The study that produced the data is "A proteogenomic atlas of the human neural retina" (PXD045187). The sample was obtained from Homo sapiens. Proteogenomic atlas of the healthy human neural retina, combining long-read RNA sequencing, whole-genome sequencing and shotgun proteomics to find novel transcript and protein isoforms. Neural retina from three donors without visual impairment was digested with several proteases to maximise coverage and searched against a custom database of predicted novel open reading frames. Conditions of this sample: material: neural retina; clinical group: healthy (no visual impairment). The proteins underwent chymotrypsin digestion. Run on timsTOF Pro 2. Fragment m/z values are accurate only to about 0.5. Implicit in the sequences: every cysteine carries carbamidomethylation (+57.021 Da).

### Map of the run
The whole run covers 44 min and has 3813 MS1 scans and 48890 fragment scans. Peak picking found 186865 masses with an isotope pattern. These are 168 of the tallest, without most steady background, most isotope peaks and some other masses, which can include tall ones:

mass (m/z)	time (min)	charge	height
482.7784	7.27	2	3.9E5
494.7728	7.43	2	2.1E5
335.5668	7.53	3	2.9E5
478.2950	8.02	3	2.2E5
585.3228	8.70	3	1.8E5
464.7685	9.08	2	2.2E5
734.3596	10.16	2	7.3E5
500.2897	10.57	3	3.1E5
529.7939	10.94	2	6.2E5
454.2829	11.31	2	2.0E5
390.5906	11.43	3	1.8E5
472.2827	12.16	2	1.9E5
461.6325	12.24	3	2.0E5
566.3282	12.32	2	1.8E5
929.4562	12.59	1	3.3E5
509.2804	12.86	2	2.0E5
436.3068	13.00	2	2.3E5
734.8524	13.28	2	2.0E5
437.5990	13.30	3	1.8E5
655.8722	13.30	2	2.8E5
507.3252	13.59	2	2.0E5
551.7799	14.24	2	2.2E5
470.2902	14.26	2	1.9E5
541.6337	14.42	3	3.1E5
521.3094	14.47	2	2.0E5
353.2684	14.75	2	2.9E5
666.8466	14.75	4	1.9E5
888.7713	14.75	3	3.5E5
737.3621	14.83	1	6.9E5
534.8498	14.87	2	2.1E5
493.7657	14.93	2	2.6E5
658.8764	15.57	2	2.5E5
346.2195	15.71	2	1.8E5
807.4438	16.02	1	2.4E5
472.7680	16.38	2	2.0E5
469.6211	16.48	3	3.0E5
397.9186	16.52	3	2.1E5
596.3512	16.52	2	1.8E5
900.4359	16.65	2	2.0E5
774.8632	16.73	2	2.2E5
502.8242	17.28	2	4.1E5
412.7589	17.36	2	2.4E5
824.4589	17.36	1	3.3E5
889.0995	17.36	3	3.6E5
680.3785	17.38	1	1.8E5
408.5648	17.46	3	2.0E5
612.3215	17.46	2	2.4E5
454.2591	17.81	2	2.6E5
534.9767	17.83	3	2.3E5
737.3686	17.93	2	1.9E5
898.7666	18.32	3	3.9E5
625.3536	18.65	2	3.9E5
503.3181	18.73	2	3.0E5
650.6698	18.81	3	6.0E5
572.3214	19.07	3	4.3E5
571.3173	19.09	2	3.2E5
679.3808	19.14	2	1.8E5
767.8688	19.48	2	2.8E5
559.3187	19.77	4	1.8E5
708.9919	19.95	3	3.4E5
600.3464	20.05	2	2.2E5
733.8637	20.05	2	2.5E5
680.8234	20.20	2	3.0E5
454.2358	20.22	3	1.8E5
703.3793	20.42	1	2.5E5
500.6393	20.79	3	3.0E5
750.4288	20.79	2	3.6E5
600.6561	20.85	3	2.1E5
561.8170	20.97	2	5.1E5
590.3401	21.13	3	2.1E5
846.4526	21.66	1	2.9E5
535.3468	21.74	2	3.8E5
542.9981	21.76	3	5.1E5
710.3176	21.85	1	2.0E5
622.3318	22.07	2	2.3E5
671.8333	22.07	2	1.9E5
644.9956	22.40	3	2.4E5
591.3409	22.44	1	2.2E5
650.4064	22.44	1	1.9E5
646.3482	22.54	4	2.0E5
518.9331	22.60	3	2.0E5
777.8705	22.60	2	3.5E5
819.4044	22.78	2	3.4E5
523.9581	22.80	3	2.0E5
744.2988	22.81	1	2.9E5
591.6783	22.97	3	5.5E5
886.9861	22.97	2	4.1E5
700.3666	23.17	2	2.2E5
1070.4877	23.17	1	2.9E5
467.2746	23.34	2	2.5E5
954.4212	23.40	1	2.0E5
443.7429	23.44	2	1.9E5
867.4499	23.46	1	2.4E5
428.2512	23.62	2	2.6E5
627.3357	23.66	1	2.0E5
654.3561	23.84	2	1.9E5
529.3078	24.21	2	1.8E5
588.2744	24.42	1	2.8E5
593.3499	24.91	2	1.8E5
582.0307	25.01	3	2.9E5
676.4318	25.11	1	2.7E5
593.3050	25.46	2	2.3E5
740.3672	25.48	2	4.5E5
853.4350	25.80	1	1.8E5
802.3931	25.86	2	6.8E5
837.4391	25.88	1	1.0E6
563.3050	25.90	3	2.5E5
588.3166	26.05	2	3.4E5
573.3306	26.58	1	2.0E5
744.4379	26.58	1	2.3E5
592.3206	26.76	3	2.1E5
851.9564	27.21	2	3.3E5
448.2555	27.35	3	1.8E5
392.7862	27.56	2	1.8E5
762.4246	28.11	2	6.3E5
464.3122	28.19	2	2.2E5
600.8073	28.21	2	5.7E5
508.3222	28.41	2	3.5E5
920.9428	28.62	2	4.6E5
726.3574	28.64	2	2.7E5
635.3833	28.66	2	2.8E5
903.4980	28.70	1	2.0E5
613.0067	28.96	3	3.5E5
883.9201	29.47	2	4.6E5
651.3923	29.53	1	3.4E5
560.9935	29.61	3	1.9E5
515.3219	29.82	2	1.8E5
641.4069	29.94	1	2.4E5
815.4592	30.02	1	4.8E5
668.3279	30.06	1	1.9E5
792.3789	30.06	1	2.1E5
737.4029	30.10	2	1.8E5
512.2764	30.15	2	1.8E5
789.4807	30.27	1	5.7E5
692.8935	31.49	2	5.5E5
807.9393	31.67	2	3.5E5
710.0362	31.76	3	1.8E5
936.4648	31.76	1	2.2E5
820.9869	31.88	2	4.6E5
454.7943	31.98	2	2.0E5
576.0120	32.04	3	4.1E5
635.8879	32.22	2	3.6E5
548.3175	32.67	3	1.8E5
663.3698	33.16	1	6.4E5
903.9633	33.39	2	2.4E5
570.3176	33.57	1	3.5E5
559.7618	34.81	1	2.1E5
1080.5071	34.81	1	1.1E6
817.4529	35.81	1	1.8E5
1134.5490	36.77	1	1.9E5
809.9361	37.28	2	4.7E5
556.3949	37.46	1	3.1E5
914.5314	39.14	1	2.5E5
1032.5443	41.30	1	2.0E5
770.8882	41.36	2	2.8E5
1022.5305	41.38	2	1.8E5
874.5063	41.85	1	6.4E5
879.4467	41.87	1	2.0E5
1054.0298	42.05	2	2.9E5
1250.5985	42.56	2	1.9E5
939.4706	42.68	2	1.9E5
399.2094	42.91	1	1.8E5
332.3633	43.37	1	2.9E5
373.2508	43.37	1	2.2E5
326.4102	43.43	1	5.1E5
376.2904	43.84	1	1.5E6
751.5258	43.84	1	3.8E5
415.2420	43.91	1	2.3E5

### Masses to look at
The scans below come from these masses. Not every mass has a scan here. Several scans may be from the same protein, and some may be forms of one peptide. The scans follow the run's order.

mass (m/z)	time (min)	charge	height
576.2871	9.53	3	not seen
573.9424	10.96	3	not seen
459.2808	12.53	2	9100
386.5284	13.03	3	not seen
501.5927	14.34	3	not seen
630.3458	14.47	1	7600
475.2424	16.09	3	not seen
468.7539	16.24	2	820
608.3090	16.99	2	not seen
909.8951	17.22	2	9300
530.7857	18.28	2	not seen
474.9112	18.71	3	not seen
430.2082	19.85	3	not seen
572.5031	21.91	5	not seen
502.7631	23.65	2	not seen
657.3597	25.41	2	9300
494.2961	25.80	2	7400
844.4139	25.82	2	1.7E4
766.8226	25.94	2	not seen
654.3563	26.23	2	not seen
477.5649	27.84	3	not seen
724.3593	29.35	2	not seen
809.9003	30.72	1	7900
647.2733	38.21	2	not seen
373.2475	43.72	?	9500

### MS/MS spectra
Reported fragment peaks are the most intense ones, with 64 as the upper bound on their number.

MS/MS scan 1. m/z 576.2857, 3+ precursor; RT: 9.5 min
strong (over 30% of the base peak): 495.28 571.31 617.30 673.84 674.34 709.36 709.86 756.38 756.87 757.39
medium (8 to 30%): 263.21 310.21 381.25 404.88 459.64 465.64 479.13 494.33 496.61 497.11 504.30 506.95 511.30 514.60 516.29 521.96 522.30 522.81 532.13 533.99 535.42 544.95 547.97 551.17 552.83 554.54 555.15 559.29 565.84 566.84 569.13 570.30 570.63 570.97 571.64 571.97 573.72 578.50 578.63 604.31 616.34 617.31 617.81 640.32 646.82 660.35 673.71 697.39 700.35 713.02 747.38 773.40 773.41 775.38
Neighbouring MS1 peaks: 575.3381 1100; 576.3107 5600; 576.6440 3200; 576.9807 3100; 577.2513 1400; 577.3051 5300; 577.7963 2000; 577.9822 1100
Rank 1: SKAKKDDTDDEIAKY, probability 0.99
Identified fragments:
  310.21 y2
  381.25 y3
  494.33 y4
  495.28 b9(2+)
  535.42 y9(2+)
  552.83 b10(2+)
  617.30 b11(2+)
  673.84 b12(2+)
  709.36 b13(2+)
  756.38 y13(2+)
  773.40 b7 or b14(2+)

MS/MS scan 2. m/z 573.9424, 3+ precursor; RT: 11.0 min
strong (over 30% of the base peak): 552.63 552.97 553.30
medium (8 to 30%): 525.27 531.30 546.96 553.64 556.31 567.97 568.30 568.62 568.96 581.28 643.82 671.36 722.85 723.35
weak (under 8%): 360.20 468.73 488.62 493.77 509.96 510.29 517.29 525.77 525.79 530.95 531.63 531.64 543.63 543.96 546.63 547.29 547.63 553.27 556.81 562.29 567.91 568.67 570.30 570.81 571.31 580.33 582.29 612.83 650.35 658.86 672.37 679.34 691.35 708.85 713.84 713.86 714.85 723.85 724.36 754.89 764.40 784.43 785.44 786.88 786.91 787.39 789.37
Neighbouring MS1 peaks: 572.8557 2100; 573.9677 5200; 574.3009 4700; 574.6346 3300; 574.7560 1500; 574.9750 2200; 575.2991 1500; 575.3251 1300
Rank 1: SNRVVDLM(ox)AHM(ox)ASKE, probability 0.99
Identified fragments:
  525.27 y9(2+) or b14(3+)
  556.31 b5
  568.30 parent-18(3+)
  581.28 y5
  582.29 y5 13C
  643.82 b11(2+)
  671.36 b6
  672.37 b6 13C
  722.85 b13(2+)
  784.43 b7
  785.44 b7 13C
  789.37 y7

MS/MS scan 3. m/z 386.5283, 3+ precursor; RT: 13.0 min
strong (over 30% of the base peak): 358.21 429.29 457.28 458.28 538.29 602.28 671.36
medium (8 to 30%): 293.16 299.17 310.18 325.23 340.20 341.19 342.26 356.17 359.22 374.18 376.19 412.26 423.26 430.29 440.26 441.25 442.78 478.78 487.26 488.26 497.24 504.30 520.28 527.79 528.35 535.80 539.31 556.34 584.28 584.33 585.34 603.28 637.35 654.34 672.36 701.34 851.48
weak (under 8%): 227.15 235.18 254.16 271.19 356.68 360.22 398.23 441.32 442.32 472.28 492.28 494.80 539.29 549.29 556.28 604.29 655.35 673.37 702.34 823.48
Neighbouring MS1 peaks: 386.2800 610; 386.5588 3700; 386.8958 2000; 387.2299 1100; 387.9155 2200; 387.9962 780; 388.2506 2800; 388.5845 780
Against scan 2, the neutral mass is about 562.24 Da lighter. Shared peaks include scan 2's b5 and b6. Moved by the same mass: that scan's y7 to 227.15 (y2 here).
Rank 1: SNRVVDLM(ox)AH, probability 0.99
Identified fragments:
  227.15 y2
  340.20 b3-18
  341.19 b3-17
  356.17 y3-18
  358.21 b3
  359.22 b3 13C
  374.18 y3
  429.29 a4
  440.26 b4-17
  457.28 b4
  458.28 b4 13C
  478.78 y8(2+)
  487.26 y4
  535.80 y9(2+)
  538.29 b5-18
  556.34 b5
  602.28 y5
  603.28 y5 13C
  671.36 b6
  701.34 y6
  702.34 y6 13C

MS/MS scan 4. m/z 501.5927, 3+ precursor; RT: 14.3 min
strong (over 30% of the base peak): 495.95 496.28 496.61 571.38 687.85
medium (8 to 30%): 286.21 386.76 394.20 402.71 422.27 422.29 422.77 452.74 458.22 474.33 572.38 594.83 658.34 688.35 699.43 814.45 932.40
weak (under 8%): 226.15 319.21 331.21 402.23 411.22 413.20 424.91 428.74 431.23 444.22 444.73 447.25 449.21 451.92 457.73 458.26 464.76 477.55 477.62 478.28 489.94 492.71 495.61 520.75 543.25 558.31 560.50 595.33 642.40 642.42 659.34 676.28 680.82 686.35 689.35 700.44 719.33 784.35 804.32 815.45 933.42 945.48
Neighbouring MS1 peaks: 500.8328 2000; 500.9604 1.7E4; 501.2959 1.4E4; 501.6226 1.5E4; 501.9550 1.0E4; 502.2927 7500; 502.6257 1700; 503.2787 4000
Rank 1: KGEDKMDGAPSRVL, probability 0.99
Identified fragments:
  286.21 y5(2+)
  402.71 b7(2+)
  413.20 b4-17
  422.27 b8-18(2+)
  431.23 b8(2+)
  474.33 y4
  495.95 parent-18(3+)
  558.31 b5
  571.38 y5
  572.38 y5 13C
  594.83 y11(2+)
  642.42 y6
  686.35 b13(2+)
  687.85 y13(2+)
  699.43 y7
  700.44 y7 13C
  804.32 b7
  814.45 y8
  815.45 y8 13C
  932.40 b9
  933.42 b9 13C
  945.48 y9

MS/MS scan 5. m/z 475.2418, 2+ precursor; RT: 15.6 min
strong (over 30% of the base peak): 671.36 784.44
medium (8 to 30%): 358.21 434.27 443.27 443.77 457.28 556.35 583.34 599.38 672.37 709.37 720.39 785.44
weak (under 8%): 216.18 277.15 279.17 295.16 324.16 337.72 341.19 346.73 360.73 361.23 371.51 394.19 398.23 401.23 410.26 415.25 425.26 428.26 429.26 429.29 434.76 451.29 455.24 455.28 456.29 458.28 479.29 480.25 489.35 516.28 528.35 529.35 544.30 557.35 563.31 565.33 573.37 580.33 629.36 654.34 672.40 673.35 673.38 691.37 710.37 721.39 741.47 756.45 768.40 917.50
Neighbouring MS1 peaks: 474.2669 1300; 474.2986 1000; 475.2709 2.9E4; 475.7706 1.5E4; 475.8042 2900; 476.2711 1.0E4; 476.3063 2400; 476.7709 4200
Compared with scan 3, the neutral mass is about 208.09 Da lighter. Shared peaks include scan 3's b3, b4, b5 and b6. Shifted by that mass: scan 3's y4 to 279.17 (y2 here), y5 to 394.19 (y3 here).
Rank 1: SNRVVDLM(ox), probability 0.99
Identified fragments:
  279.17 y2
  341.19 b3-17
  358.21 b3
  394.19 y3
  429.29 a4
  457.28 b4
  458.28 b4 13C
  528.35 a5
  556.35 b5
  557.35 b5 13C
  654.34 b6-17
  671.36 b6
  672.37 b6 13C
  756.45 a7
  784.44 b7
  785.44 b7 13C

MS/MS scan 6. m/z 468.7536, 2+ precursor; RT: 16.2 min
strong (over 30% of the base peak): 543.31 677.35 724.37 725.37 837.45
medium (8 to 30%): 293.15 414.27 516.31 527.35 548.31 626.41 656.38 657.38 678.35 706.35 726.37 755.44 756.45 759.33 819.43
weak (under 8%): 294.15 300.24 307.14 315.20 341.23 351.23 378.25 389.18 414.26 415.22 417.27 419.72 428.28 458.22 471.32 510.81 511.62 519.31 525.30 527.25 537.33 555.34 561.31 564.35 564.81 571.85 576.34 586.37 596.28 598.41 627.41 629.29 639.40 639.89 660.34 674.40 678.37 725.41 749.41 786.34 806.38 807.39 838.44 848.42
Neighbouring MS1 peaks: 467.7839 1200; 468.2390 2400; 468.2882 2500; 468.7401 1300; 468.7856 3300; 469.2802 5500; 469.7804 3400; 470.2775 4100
Rank 1: VLKEGVEY, probability 0.95
Identified fragments:
  293.15 y2-18
  341.23 b3
  527.35 b5
  596.28 y5
  598.41 a6
  626.41 b6
  627.41 b6 13C
  706.35 y6-18
  724.37 y6
  725.37 y6 13C
  755.44 b7
  819.43 y7-18
  837.45 y7
  838.44 y7 13C

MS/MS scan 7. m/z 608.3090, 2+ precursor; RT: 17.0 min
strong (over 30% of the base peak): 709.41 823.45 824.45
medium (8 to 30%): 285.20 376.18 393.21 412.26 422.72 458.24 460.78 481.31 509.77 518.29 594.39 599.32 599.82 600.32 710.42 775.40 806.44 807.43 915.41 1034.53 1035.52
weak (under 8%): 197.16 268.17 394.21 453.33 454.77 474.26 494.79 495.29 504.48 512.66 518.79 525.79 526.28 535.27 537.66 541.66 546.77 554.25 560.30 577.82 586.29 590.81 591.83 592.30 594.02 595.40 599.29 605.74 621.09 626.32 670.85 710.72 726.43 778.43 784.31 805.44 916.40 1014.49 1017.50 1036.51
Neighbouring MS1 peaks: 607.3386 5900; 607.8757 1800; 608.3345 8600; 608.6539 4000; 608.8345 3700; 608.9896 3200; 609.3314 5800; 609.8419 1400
Rank 1: QRPVIDNPNY, probability 0.99
Identified fragments:
  268.17 b2-17
  285.20 b2
  376.18 y3-17
  393.21 y3
  394.21 y3 13C
  412.26 b7(2+)
  453.33 a4
  460.78 b8(2+)
  481.31 b4
  594.39 b5
  595.40 b5 13C
  599.32 parent-18(2+)
  709.41 b6
  710.42 b6 13C
  805.44 b7-18
  806.44 b7-17
  823.45 b7
  824.45 b7 13C
  1017.50 b9-17
  1034.53 b9

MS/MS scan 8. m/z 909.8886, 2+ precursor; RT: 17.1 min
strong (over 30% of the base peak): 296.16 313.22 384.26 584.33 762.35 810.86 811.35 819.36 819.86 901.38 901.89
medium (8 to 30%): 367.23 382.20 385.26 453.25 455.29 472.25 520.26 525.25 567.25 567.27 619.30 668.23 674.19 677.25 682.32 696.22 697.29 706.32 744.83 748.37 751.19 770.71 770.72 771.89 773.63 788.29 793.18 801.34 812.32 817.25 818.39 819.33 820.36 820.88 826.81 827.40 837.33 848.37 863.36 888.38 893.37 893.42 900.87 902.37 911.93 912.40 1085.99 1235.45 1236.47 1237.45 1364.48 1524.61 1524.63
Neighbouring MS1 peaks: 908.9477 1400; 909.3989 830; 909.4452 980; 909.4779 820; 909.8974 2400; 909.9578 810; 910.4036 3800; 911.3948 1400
Rank 1: AQIAAENEEDEHSVNY, probability 0.99
Identified fragments:
  296.16 y2
  313.22 b3
  367.23 b4-17
  384.26 b4
  455.29 b5
  567.27 b6-17
  584.33 b6
  619.30 y5
  748.37 y6
  762.35 b14(2+)
  819.36 b15(2+)
  827.40 b8
  863.36 y7
  901.38 parent-18(2+)
  1235.45 y10
  1236.47 y10 13C
  1364.48 y11

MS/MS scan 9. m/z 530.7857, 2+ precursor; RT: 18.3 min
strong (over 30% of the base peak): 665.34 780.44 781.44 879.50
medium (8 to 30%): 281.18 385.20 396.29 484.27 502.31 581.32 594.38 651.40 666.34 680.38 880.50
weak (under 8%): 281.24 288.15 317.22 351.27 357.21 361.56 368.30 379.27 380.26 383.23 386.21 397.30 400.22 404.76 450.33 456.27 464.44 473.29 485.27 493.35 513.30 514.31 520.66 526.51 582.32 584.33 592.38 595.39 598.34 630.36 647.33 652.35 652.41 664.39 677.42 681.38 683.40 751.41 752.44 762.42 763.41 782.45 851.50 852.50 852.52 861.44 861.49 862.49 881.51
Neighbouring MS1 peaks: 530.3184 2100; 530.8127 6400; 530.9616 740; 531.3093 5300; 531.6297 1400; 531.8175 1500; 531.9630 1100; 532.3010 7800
Rank 1: KAPVPTGEVY, probability 0.99
Identified fragments:
  281.18 y2
  368.30 a4
  379.27 b4-17
  380.26 b4-17 13C
  396.29 b4
  397.30 b4 13C
  493.35 b5
  594.38 b6
  595.39 b6 13C
  647.33 y6-18
  651.40 b7
  652.35 b7 13C
  665.34 y6
  666.34 y6 13C
  762.42 b8-18
  780.44 b8
  781.44 b8 13C
  879.50 b9
  880.50 b9 13C

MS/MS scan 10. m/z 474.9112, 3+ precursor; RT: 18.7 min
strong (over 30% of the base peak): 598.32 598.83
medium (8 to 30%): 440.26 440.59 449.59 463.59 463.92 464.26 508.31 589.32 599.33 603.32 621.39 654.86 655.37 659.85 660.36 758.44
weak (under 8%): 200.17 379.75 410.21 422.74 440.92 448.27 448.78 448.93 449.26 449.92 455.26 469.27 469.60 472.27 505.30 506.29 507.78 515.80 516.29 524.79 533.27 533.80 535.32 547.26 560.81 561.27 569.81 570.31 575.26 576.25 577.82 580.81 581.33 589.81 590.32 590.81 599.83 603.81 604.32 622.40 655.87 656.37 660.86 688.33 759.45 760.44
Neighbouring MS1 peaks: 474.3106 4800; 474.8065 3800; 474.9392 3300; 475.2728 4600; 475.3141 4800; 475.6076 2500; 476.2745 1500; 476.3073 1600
Rank 1: NLGENHHLRVSF, probability 0.99
Identified fragments:
  200.17 a2
  508.31 y4
  589.32 y10-18(2+)
  598.32 y10(2+)
  603.32 y5-18
  621.39 y5
  622.40 y5 13C
  654.86 y11(2+)
  758.44 y6
  759.45 y6 13C

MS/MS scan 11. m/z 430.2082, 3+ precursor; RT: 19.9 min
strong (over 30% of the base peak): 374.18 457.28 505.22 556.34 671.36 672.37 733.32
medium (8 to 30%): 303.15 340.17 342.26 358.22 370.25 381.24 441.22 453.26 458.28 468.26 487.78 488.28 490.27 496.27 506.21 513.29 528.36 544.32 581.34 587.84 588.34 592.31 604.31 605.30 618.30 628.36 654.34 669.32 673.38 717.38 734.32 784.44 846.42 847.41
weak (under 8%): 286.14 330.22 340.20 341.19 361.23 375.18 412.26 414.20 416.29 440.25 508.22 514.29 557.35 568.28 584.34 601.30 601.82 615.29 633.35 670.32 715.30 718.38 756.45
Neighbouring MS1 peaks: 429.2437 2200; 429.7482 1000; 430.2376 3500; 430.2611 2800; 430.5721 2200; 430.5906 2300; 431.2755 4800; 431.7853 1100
Compared with scan 3, this peptide measures about 131.04 Da heavier. The peaks in common include that scan's b3, b4, b5 and b6. Shifted by that mass, divided by the ion's charge: scan 3's y3 to 505.22 (y4 here), y4 to 618.30 (y5 here), y5 to 733.32 (y6 here), y8(2+) to 544.32 (y9(2+) here).
Rank 1: SNRVVDLMAHM(ox), probability 0.95
Identified fragments:
  303.15 y2
  330.22 a3
  340.17 b3-18
  358.22 b3
  374.18 y3
  375.18 y3 13C
  440.25 b4-17
  457.28 b4
  505.22 y4
  506.21 y4 13C
  544.32 y9(2+)
  556.34 b5
  557.35 b5 13C
  618.30 y5
  671.36 b6
  672.37 b6 13C
  715.30 y6-18
  733.32 y6
  734.32 y6 13C
  784.44 b7

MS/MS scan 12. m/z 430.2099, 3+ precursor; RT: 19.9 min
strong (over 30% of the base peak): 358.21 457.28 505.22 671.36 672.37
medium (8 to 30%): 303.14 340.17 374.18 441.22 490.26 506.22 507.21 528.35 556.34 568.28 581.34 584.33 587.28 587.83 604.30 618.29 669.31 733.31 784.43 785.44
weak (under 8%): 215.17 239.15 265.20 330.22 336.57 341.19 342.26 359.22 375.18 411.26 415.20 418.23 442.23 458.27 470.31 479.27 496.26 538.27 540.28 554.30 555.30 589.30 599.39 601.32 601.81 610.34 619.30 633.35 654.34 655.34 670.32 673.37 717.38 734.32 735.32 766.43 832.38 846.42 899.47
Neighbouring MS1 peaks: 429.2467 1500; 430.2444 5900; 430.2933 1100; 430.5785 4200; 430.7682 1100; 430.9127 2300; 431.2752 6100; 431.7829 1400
Same precursor as scan 11 and at about the same time. Shared peaks include scan 11's b5, b6, b7, y2, y3, y4, y5 and y6.
Rank 1: SNRVVDLMAHM(ox), probability 0.90 / SNRVVDLM(ox)AHM, probability 0.05
Positional isomers that this scan does not fully resolve.
Identified fragments (first sequence):
  303.14 y2
  330.22 a3
  340.17 b3-18
  358.21 b3
  359.22 b3 13C
  374.18 y3
  375.18 y3 13C
  457.28 b4
  505.22 y4
  506.22 y4 13C
  556.34 b5
  618.29 y5
  671.36 b6
  672.37 b6 13C
  733.31 y6
  734.32 y6 13C
  766.43 b7-18
  784.43 b7
  832.38 y7

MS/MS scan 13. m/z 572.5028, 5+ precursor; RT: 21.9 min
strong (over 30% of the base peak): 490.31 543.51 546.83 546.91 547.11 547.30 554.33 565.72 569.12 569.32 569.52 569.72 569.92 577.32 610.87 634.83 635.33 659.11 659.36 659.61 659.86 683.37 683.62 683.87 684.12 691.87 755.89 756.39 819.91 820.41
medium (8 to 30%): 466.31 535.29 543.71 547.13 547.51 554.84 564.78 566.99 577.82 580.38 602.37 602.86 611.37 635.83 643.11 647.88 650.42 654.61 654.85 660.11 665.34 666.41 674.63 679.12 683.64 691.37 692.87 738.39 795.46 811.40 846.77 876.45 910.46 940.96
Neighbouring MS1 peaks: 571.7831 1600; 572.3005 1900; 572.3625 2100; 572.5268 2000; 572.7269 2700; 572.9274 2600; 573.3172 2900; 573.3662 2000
Rank 1: KPPAQKSIQEIQELDKDDESLRKY, probability 0.99
Identified fragments:
  466.31 y3
  554.33 b10(2+)
  569.12 parent-18(5+)
  610.87 b11(2+)
  650.42 b6
  755.89 y12(2+)
  795.46 y6
  819.91 y13(2+)
  876.45 y14(2+)
  910.46 y7
  940.96 y15(2+)

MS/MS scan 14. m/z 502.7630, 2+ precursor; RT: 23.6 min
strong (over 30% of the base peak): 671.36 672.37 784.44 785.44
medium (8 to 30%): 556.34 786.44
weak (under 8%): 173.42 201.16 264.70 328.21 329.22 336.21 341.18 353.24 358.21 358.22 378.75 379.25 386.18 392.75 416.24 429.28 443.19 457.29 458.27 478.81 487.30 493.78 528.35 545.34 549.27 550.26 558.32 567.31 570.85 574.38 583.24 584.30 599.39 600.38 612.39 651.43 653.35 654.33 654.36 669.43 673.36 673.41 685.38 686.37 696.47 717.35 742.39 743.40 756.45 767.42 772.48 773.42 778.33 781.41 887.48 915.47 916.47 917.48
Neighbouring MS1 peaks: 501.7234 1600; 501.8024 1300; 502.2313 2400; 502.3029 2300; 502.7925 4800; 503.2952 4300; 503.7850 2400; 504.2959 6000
Compared with scan 5, the neutral mass is about 55.04 Da heavier. Recurring here: that scan's b4, b5, b6 and b7.
Rank 1: SNRVVDLMA, probability 0.99
Identified fragments:
  336.21 b6(2+)
  457.29 b4
  458.27 b4 13C
  528.35 a5
  556.34 b5
  671.36 b6
  672.37 b6 13C
  767.42 b7-17
  784.44 b7
  785.44 b7 13C
  887.48 a8
  915.47 b8
  916.47 b8 13C
  917.48 y8

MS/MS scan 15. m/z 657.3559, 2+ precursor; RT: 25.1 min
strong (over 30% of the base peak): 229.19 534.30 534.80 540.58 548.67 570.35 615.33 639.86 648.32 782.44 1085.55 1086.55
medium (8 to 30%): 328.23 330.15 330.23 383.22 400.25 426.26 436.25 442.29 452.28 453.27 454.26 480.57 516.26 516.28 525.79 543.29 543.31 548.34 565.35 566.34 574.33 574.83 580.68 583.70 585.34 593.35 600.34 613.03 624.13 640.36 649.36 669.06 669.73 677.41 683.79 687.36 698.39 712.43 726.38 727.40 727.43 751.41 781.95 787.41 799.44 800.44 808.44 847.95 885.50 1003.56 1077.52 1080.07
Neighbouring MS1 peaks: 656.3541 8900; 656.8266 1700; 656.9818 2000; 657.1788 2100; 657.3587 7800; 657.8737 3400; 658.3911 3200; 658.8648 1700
Rank 1: QAVTAVQTANTPL, probability 0.99
Identified fragments:
  229.19 y2
  330.23 y3
  383.22 b4-17
  400.25 b4
  426.26 y4-18
  453.27 b5-18
  570.35 b6
  648.32 parent-18(2+)
  698.39 b7
  726.38 y7-18
  727.40 y7-17
  782.44 b8-17
  799.44 b8
  1085.55 b11
  1086.55 b11 13C

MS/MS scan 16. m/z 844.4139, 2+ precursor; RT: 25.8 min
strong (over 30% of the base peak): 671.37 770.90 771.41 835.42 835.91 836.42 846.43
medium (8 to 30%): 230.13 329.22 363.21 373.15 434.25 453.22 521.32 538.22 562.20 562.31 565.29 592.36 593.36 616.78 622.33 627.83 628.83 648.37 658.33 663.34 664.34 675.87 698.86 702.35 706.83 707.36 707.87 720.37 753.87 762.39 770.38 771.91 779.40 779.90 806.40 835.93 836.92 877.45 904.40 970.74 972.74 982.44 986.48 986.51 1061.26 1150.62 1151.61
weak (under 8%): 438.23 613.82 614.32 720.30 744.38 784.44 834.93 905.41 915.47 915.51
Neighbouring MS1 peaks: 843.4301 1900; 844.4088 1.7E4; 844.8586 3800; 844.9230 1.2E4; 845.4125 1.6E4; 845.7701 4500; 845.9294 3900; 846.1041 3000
Compared with scan 14, this peptide measures about 683.30 Da heavier. Shared peaks include that scan's b6, b7 and b8.
Rank 1: SNRVVDLMAHMASKE, probability 0.99
Identified fragments:
  363.21 y3
  434.25 y4
  565.29 y5
  671.37 b6
  702.35 y6
  770.90 b14(2+)
  784.44 b7
  835.42 parent-18(2+)
  904.40 y8
  905.41 y8 13C
  915.51 b8
  986.51 b9

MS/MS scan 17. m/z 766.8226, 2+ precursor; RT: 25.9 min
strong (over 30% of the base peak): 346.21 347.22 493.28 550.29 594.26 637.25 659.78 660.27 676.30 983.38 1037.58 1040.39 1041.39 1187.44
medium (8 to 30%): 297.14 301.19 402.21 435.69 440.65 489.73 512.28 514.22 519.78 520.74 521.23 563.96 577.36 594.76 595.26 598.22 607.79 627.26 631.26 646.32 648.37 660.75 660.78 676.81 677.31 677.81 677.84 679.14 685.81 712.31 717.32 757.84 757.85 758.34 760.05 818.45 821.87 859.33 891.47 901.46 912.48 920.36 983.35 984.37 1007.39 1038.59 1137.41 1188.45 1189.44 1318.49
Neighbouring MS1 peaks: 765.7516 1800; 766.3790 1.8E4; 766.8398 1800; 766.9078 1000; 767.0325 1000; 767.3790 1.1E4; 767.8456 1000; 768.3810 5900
Rank 1: TIMFGPDKCGEDY, probability 0.99
Identified fragments:
  297.14 y2
  346.21 b3
  493.28 b4
  550.29 b5
  594.26 y10(2+)
  659.78 y11(2+)
  676.30 b12(2+)
  757.84 parent-18(2+)
  983.38 y8
  984.37 y8 13C
  1040.39 y9
  1187.44 y10
  1188.45 y10 13C
  1318.49 y11

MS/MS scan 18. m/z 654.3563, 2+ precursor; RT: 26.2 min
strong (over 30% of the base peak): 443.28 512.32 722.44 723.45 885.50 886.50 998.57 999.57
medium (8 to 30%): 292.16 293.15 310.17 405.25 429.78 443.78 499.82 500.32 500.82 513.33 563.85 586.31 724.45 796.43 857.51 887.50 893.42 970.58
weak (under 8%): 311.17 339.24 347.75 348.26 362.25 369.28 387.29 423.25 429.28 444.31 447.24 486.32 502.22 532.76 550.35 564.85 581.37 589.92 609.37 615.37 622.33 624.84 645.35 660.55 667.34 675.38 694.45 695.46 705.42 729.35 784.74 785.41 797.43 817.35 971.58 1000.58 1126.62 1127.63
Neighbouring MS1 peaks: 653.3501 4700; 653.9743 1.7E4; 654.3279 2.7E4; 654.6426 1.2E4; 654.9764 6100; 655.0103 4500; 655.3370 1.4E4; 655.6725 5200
Rank 1: LRNQPIYIQY, probability 0.99
Identified fragments:
  292.16 y2-18
  293.15 y2-17
  310.17 y2
  405.25 y3-18
  423.25 y3
  443.28 b7(2+)
  499.82 b8(2+)
  512.32 b4
  513.33 b4 13C
  563.85 b9(2+)
  581.37 a5
  586.31 y4
  609.37 b5
  645.35 parent-18(2+)
  694.45 a6
  705.42 b6-17
  722.44 b6
  723.45 b6 13C
  796.43 y6
  797.43 y6 13C
  857.51 a7
  885.50 b7
  886.50 b7 13C
  970.58 a8
  998.57 b8
  999.57 b8 13C
  1126.62 b9
  1127.63 b9 13C

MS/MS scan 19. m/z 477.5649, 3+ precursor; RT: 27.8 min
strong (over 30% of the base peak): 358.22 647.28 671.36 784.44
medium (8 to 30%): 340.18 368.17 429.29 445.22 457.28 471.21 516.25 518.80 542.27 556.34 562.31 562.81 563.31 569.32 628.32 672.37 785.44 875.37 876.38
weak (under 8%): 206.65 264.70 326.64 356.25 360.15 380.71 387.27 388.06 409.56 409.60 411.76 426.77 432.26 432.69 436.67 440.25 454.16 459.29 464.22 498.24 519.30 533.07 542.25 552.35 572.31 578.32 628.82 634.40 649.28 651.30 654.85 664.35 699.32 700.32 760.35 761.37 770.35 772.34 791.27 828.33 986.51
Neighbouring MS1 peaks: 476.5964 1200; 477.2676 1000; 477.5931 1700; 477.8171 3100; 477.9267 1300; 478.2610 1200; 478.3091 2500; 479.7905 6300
Relative to scan 16, this peptide measures about 257.14 Da lighter. Shared peaks include scan 16's b6, b7 and b9. Shifted by that mass: scan 16's y6 to 445.22 (y4 here), y8 to 647.28 (y6 here).
Rank 1: SNRVVDLMAHMAS, probability 0.99
Identified fragments:
  340.18 b3-18
  358.22 b3
  380.71 y7(2+)
  429.29 a4 or y8-18(2+)
  440.25 b4-17
  445.22 y4
  457.28 b4
  498.24 y5-18
  516.25 y5
  556.34 b5
  562.31 b10(2+)
  647.28 y6
  671.36 b6
  760.35 y7
  784.44 b7
  785.44 b7 13C
  875.37 y8
  986.51 b9

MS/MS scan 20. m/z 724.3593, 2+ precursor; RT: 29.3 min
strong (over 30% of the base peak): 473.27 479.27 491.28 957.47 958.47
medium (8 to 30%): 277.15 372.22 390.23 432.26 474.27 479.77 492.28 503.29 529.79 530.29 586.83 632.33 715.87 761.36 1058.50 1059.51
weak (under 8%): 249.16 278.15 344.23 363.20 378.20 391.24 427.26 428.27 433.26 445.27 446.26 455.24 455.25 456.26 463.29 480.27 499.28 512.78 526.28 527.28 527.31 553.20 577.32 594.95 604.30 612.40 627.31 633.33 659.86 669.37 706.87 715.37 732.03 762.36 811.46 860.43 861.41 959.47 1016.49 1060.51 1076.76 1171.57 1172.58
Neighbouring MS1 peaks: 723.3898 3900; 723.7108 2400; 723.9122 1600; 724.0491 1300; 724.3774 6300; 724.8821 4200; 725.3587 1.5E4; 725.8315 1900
Rank 1: EFLTPVEEAPKGM, probability 0.99
Identified fragments:
  249.16 a2
  277.15 b2
  372.22 b3-18
  390.23 b3
  391.24 b3 13C
  432.26 y4
  433.26 y4 13C
  463.29 a4
  473.27 b4-18
  474.27 b4-18 13C
  479.27 y9(2+)
  491.28 b4
  503.29 y5
  529.79 y10(2+)
  632.33 y6
  633.33 y6 13C
  659.86 y12(2+)
  669.37 b6-18
  715.37 parent-18(2+)
  761.36 y7
  762.36 y7 13C
  860.43 y8
  957.47 y9
  958.47 y9 13C
  1016.49 b9
  1058.50 y10
  1059.51 y10 13C
  1171.57 y11

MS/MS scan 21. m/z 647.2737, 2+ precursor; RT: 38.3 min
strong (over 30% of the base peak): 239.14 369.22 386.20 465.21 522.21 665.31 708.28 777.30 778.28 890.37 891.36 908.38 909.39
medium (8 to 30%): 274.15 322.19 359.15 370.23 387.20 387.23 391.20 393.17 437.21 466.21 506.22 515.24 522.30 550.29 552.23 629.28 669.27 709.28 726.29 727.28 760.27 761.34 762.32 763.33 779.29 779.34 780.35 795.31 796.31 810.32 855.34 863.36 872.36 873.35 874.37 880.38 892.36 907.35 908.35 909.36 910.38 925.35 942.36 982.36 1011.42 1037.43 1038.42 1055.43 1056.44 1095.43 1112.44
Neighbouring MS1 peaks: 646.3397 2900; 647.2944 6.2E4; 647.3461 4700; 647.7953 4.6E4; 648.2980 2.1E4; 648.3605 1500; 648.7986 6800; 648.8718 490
Rank 1: ISWYDNEFGY, probability 0.99
Identified fragments:
  239.14 y2
  359.15 a3
  369.22 b3-18
  370.23 b3-18 13C
  386.20 y3
  387.20 b3
  515.24 y4
  522.30 a4
  550.29 b4
  629.28 y5
  665.31 b5
  726.29 y6-18
  727.28 y6-17
  762.32 b6-17
  880.38 a7
  890.37 b7-18 or y7-17
  891.36 b7-17
  892.36 b7-17 13C
  907.35 y7
  908.38 b7
  909.36 b7 13C
  1037.43 b8-18
  1038.42 b8-17
  1055.43 b8
  1095.43 b9-17
  1112.44 b9

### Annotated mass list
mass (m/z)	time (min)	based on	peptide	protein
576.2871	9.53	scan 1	SKAKKDDTDDEIAKY	CANX
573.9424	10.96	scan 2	SNRVVDLM(ox)AHM(ox)ASKE	GAPDH
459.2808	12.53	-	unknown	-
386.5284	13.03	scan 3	SNRVVDLM(ox)AH	GAPDH
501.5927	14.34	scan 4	KGEDKMDGAPSRVL	PTBP2
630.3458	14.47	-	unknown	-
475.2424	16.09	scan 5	SNRVVDLM(ox)	GAPDH
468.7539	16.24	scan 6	VLKEGVEY	ARHGDIA
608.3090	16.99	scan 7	QRPVIDNPNY	CANX
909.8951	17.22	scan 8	AQIAAENEEDEHSVNY	ARHGDIA
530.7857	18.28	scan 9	KAPVPTGEVY	CANX
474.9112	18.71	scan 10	NLGENHHLRVSF	PTBP2
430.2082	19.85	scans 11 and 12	SNRVVDLMAHM(ox)	GAPDH
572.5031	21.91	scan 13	KPPAQKSIQEIQELDKDDESLRKY	ARHGDIA
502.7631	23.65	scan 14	SNRVVDLMA	GAPDH
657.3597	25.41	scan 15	QAVTAVQTANTPL	PTBP2
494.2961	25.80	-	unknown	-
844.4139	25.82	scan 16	SNRVVDLMAHMASKE	GAPDH
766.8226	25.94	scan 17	TIMFGPDKCGEDY	CANX
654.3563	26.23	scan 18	LRNQPIYIQY	PTBP2
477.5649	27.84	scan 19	SNRVVDLMAHMAS	GAPDH
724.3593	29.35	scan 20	EFLTPVEEAPKGM	ARHGDIA (or a close relative)
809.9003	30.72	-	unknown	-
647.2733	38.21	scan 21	ISWYDNEFGY	GAPDH
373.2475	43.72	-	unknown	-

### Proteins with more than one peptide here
- Scans 1, 7, 9 and 17: 4 peptides of Calnexin (CANX, P27824). These scans cover residues 61-70, 86-100, 186-198 and 370-379 of its 592 residues.
- Scans 2, 3, 5, 11, 12, 14, 16, 19 and 21: 7 peptides of Glyceraldehyde-3-phosphate dehydrogenase (GAPDH, P04406). These scans cover residues 311-335 of its 335 residues.
- Scans 4, 10, 15 and 18: 4 peptides of Polypyrimidine tract-binding protein 2 (PTBP2, Q9UKA9). These scans cover residues 48-61, 121-130, 151-163 and 515-526 of its 531 residues.
- Scans 6, 8, 13 and 20: 4 peptides of Rho GDP-dissociation inhibitor 1 (ARHGDIA, P52565). These scans cover residues 12-51, 103-110 and 157-169 of its 204 residues. 1 of the peptides could also come from a close relative.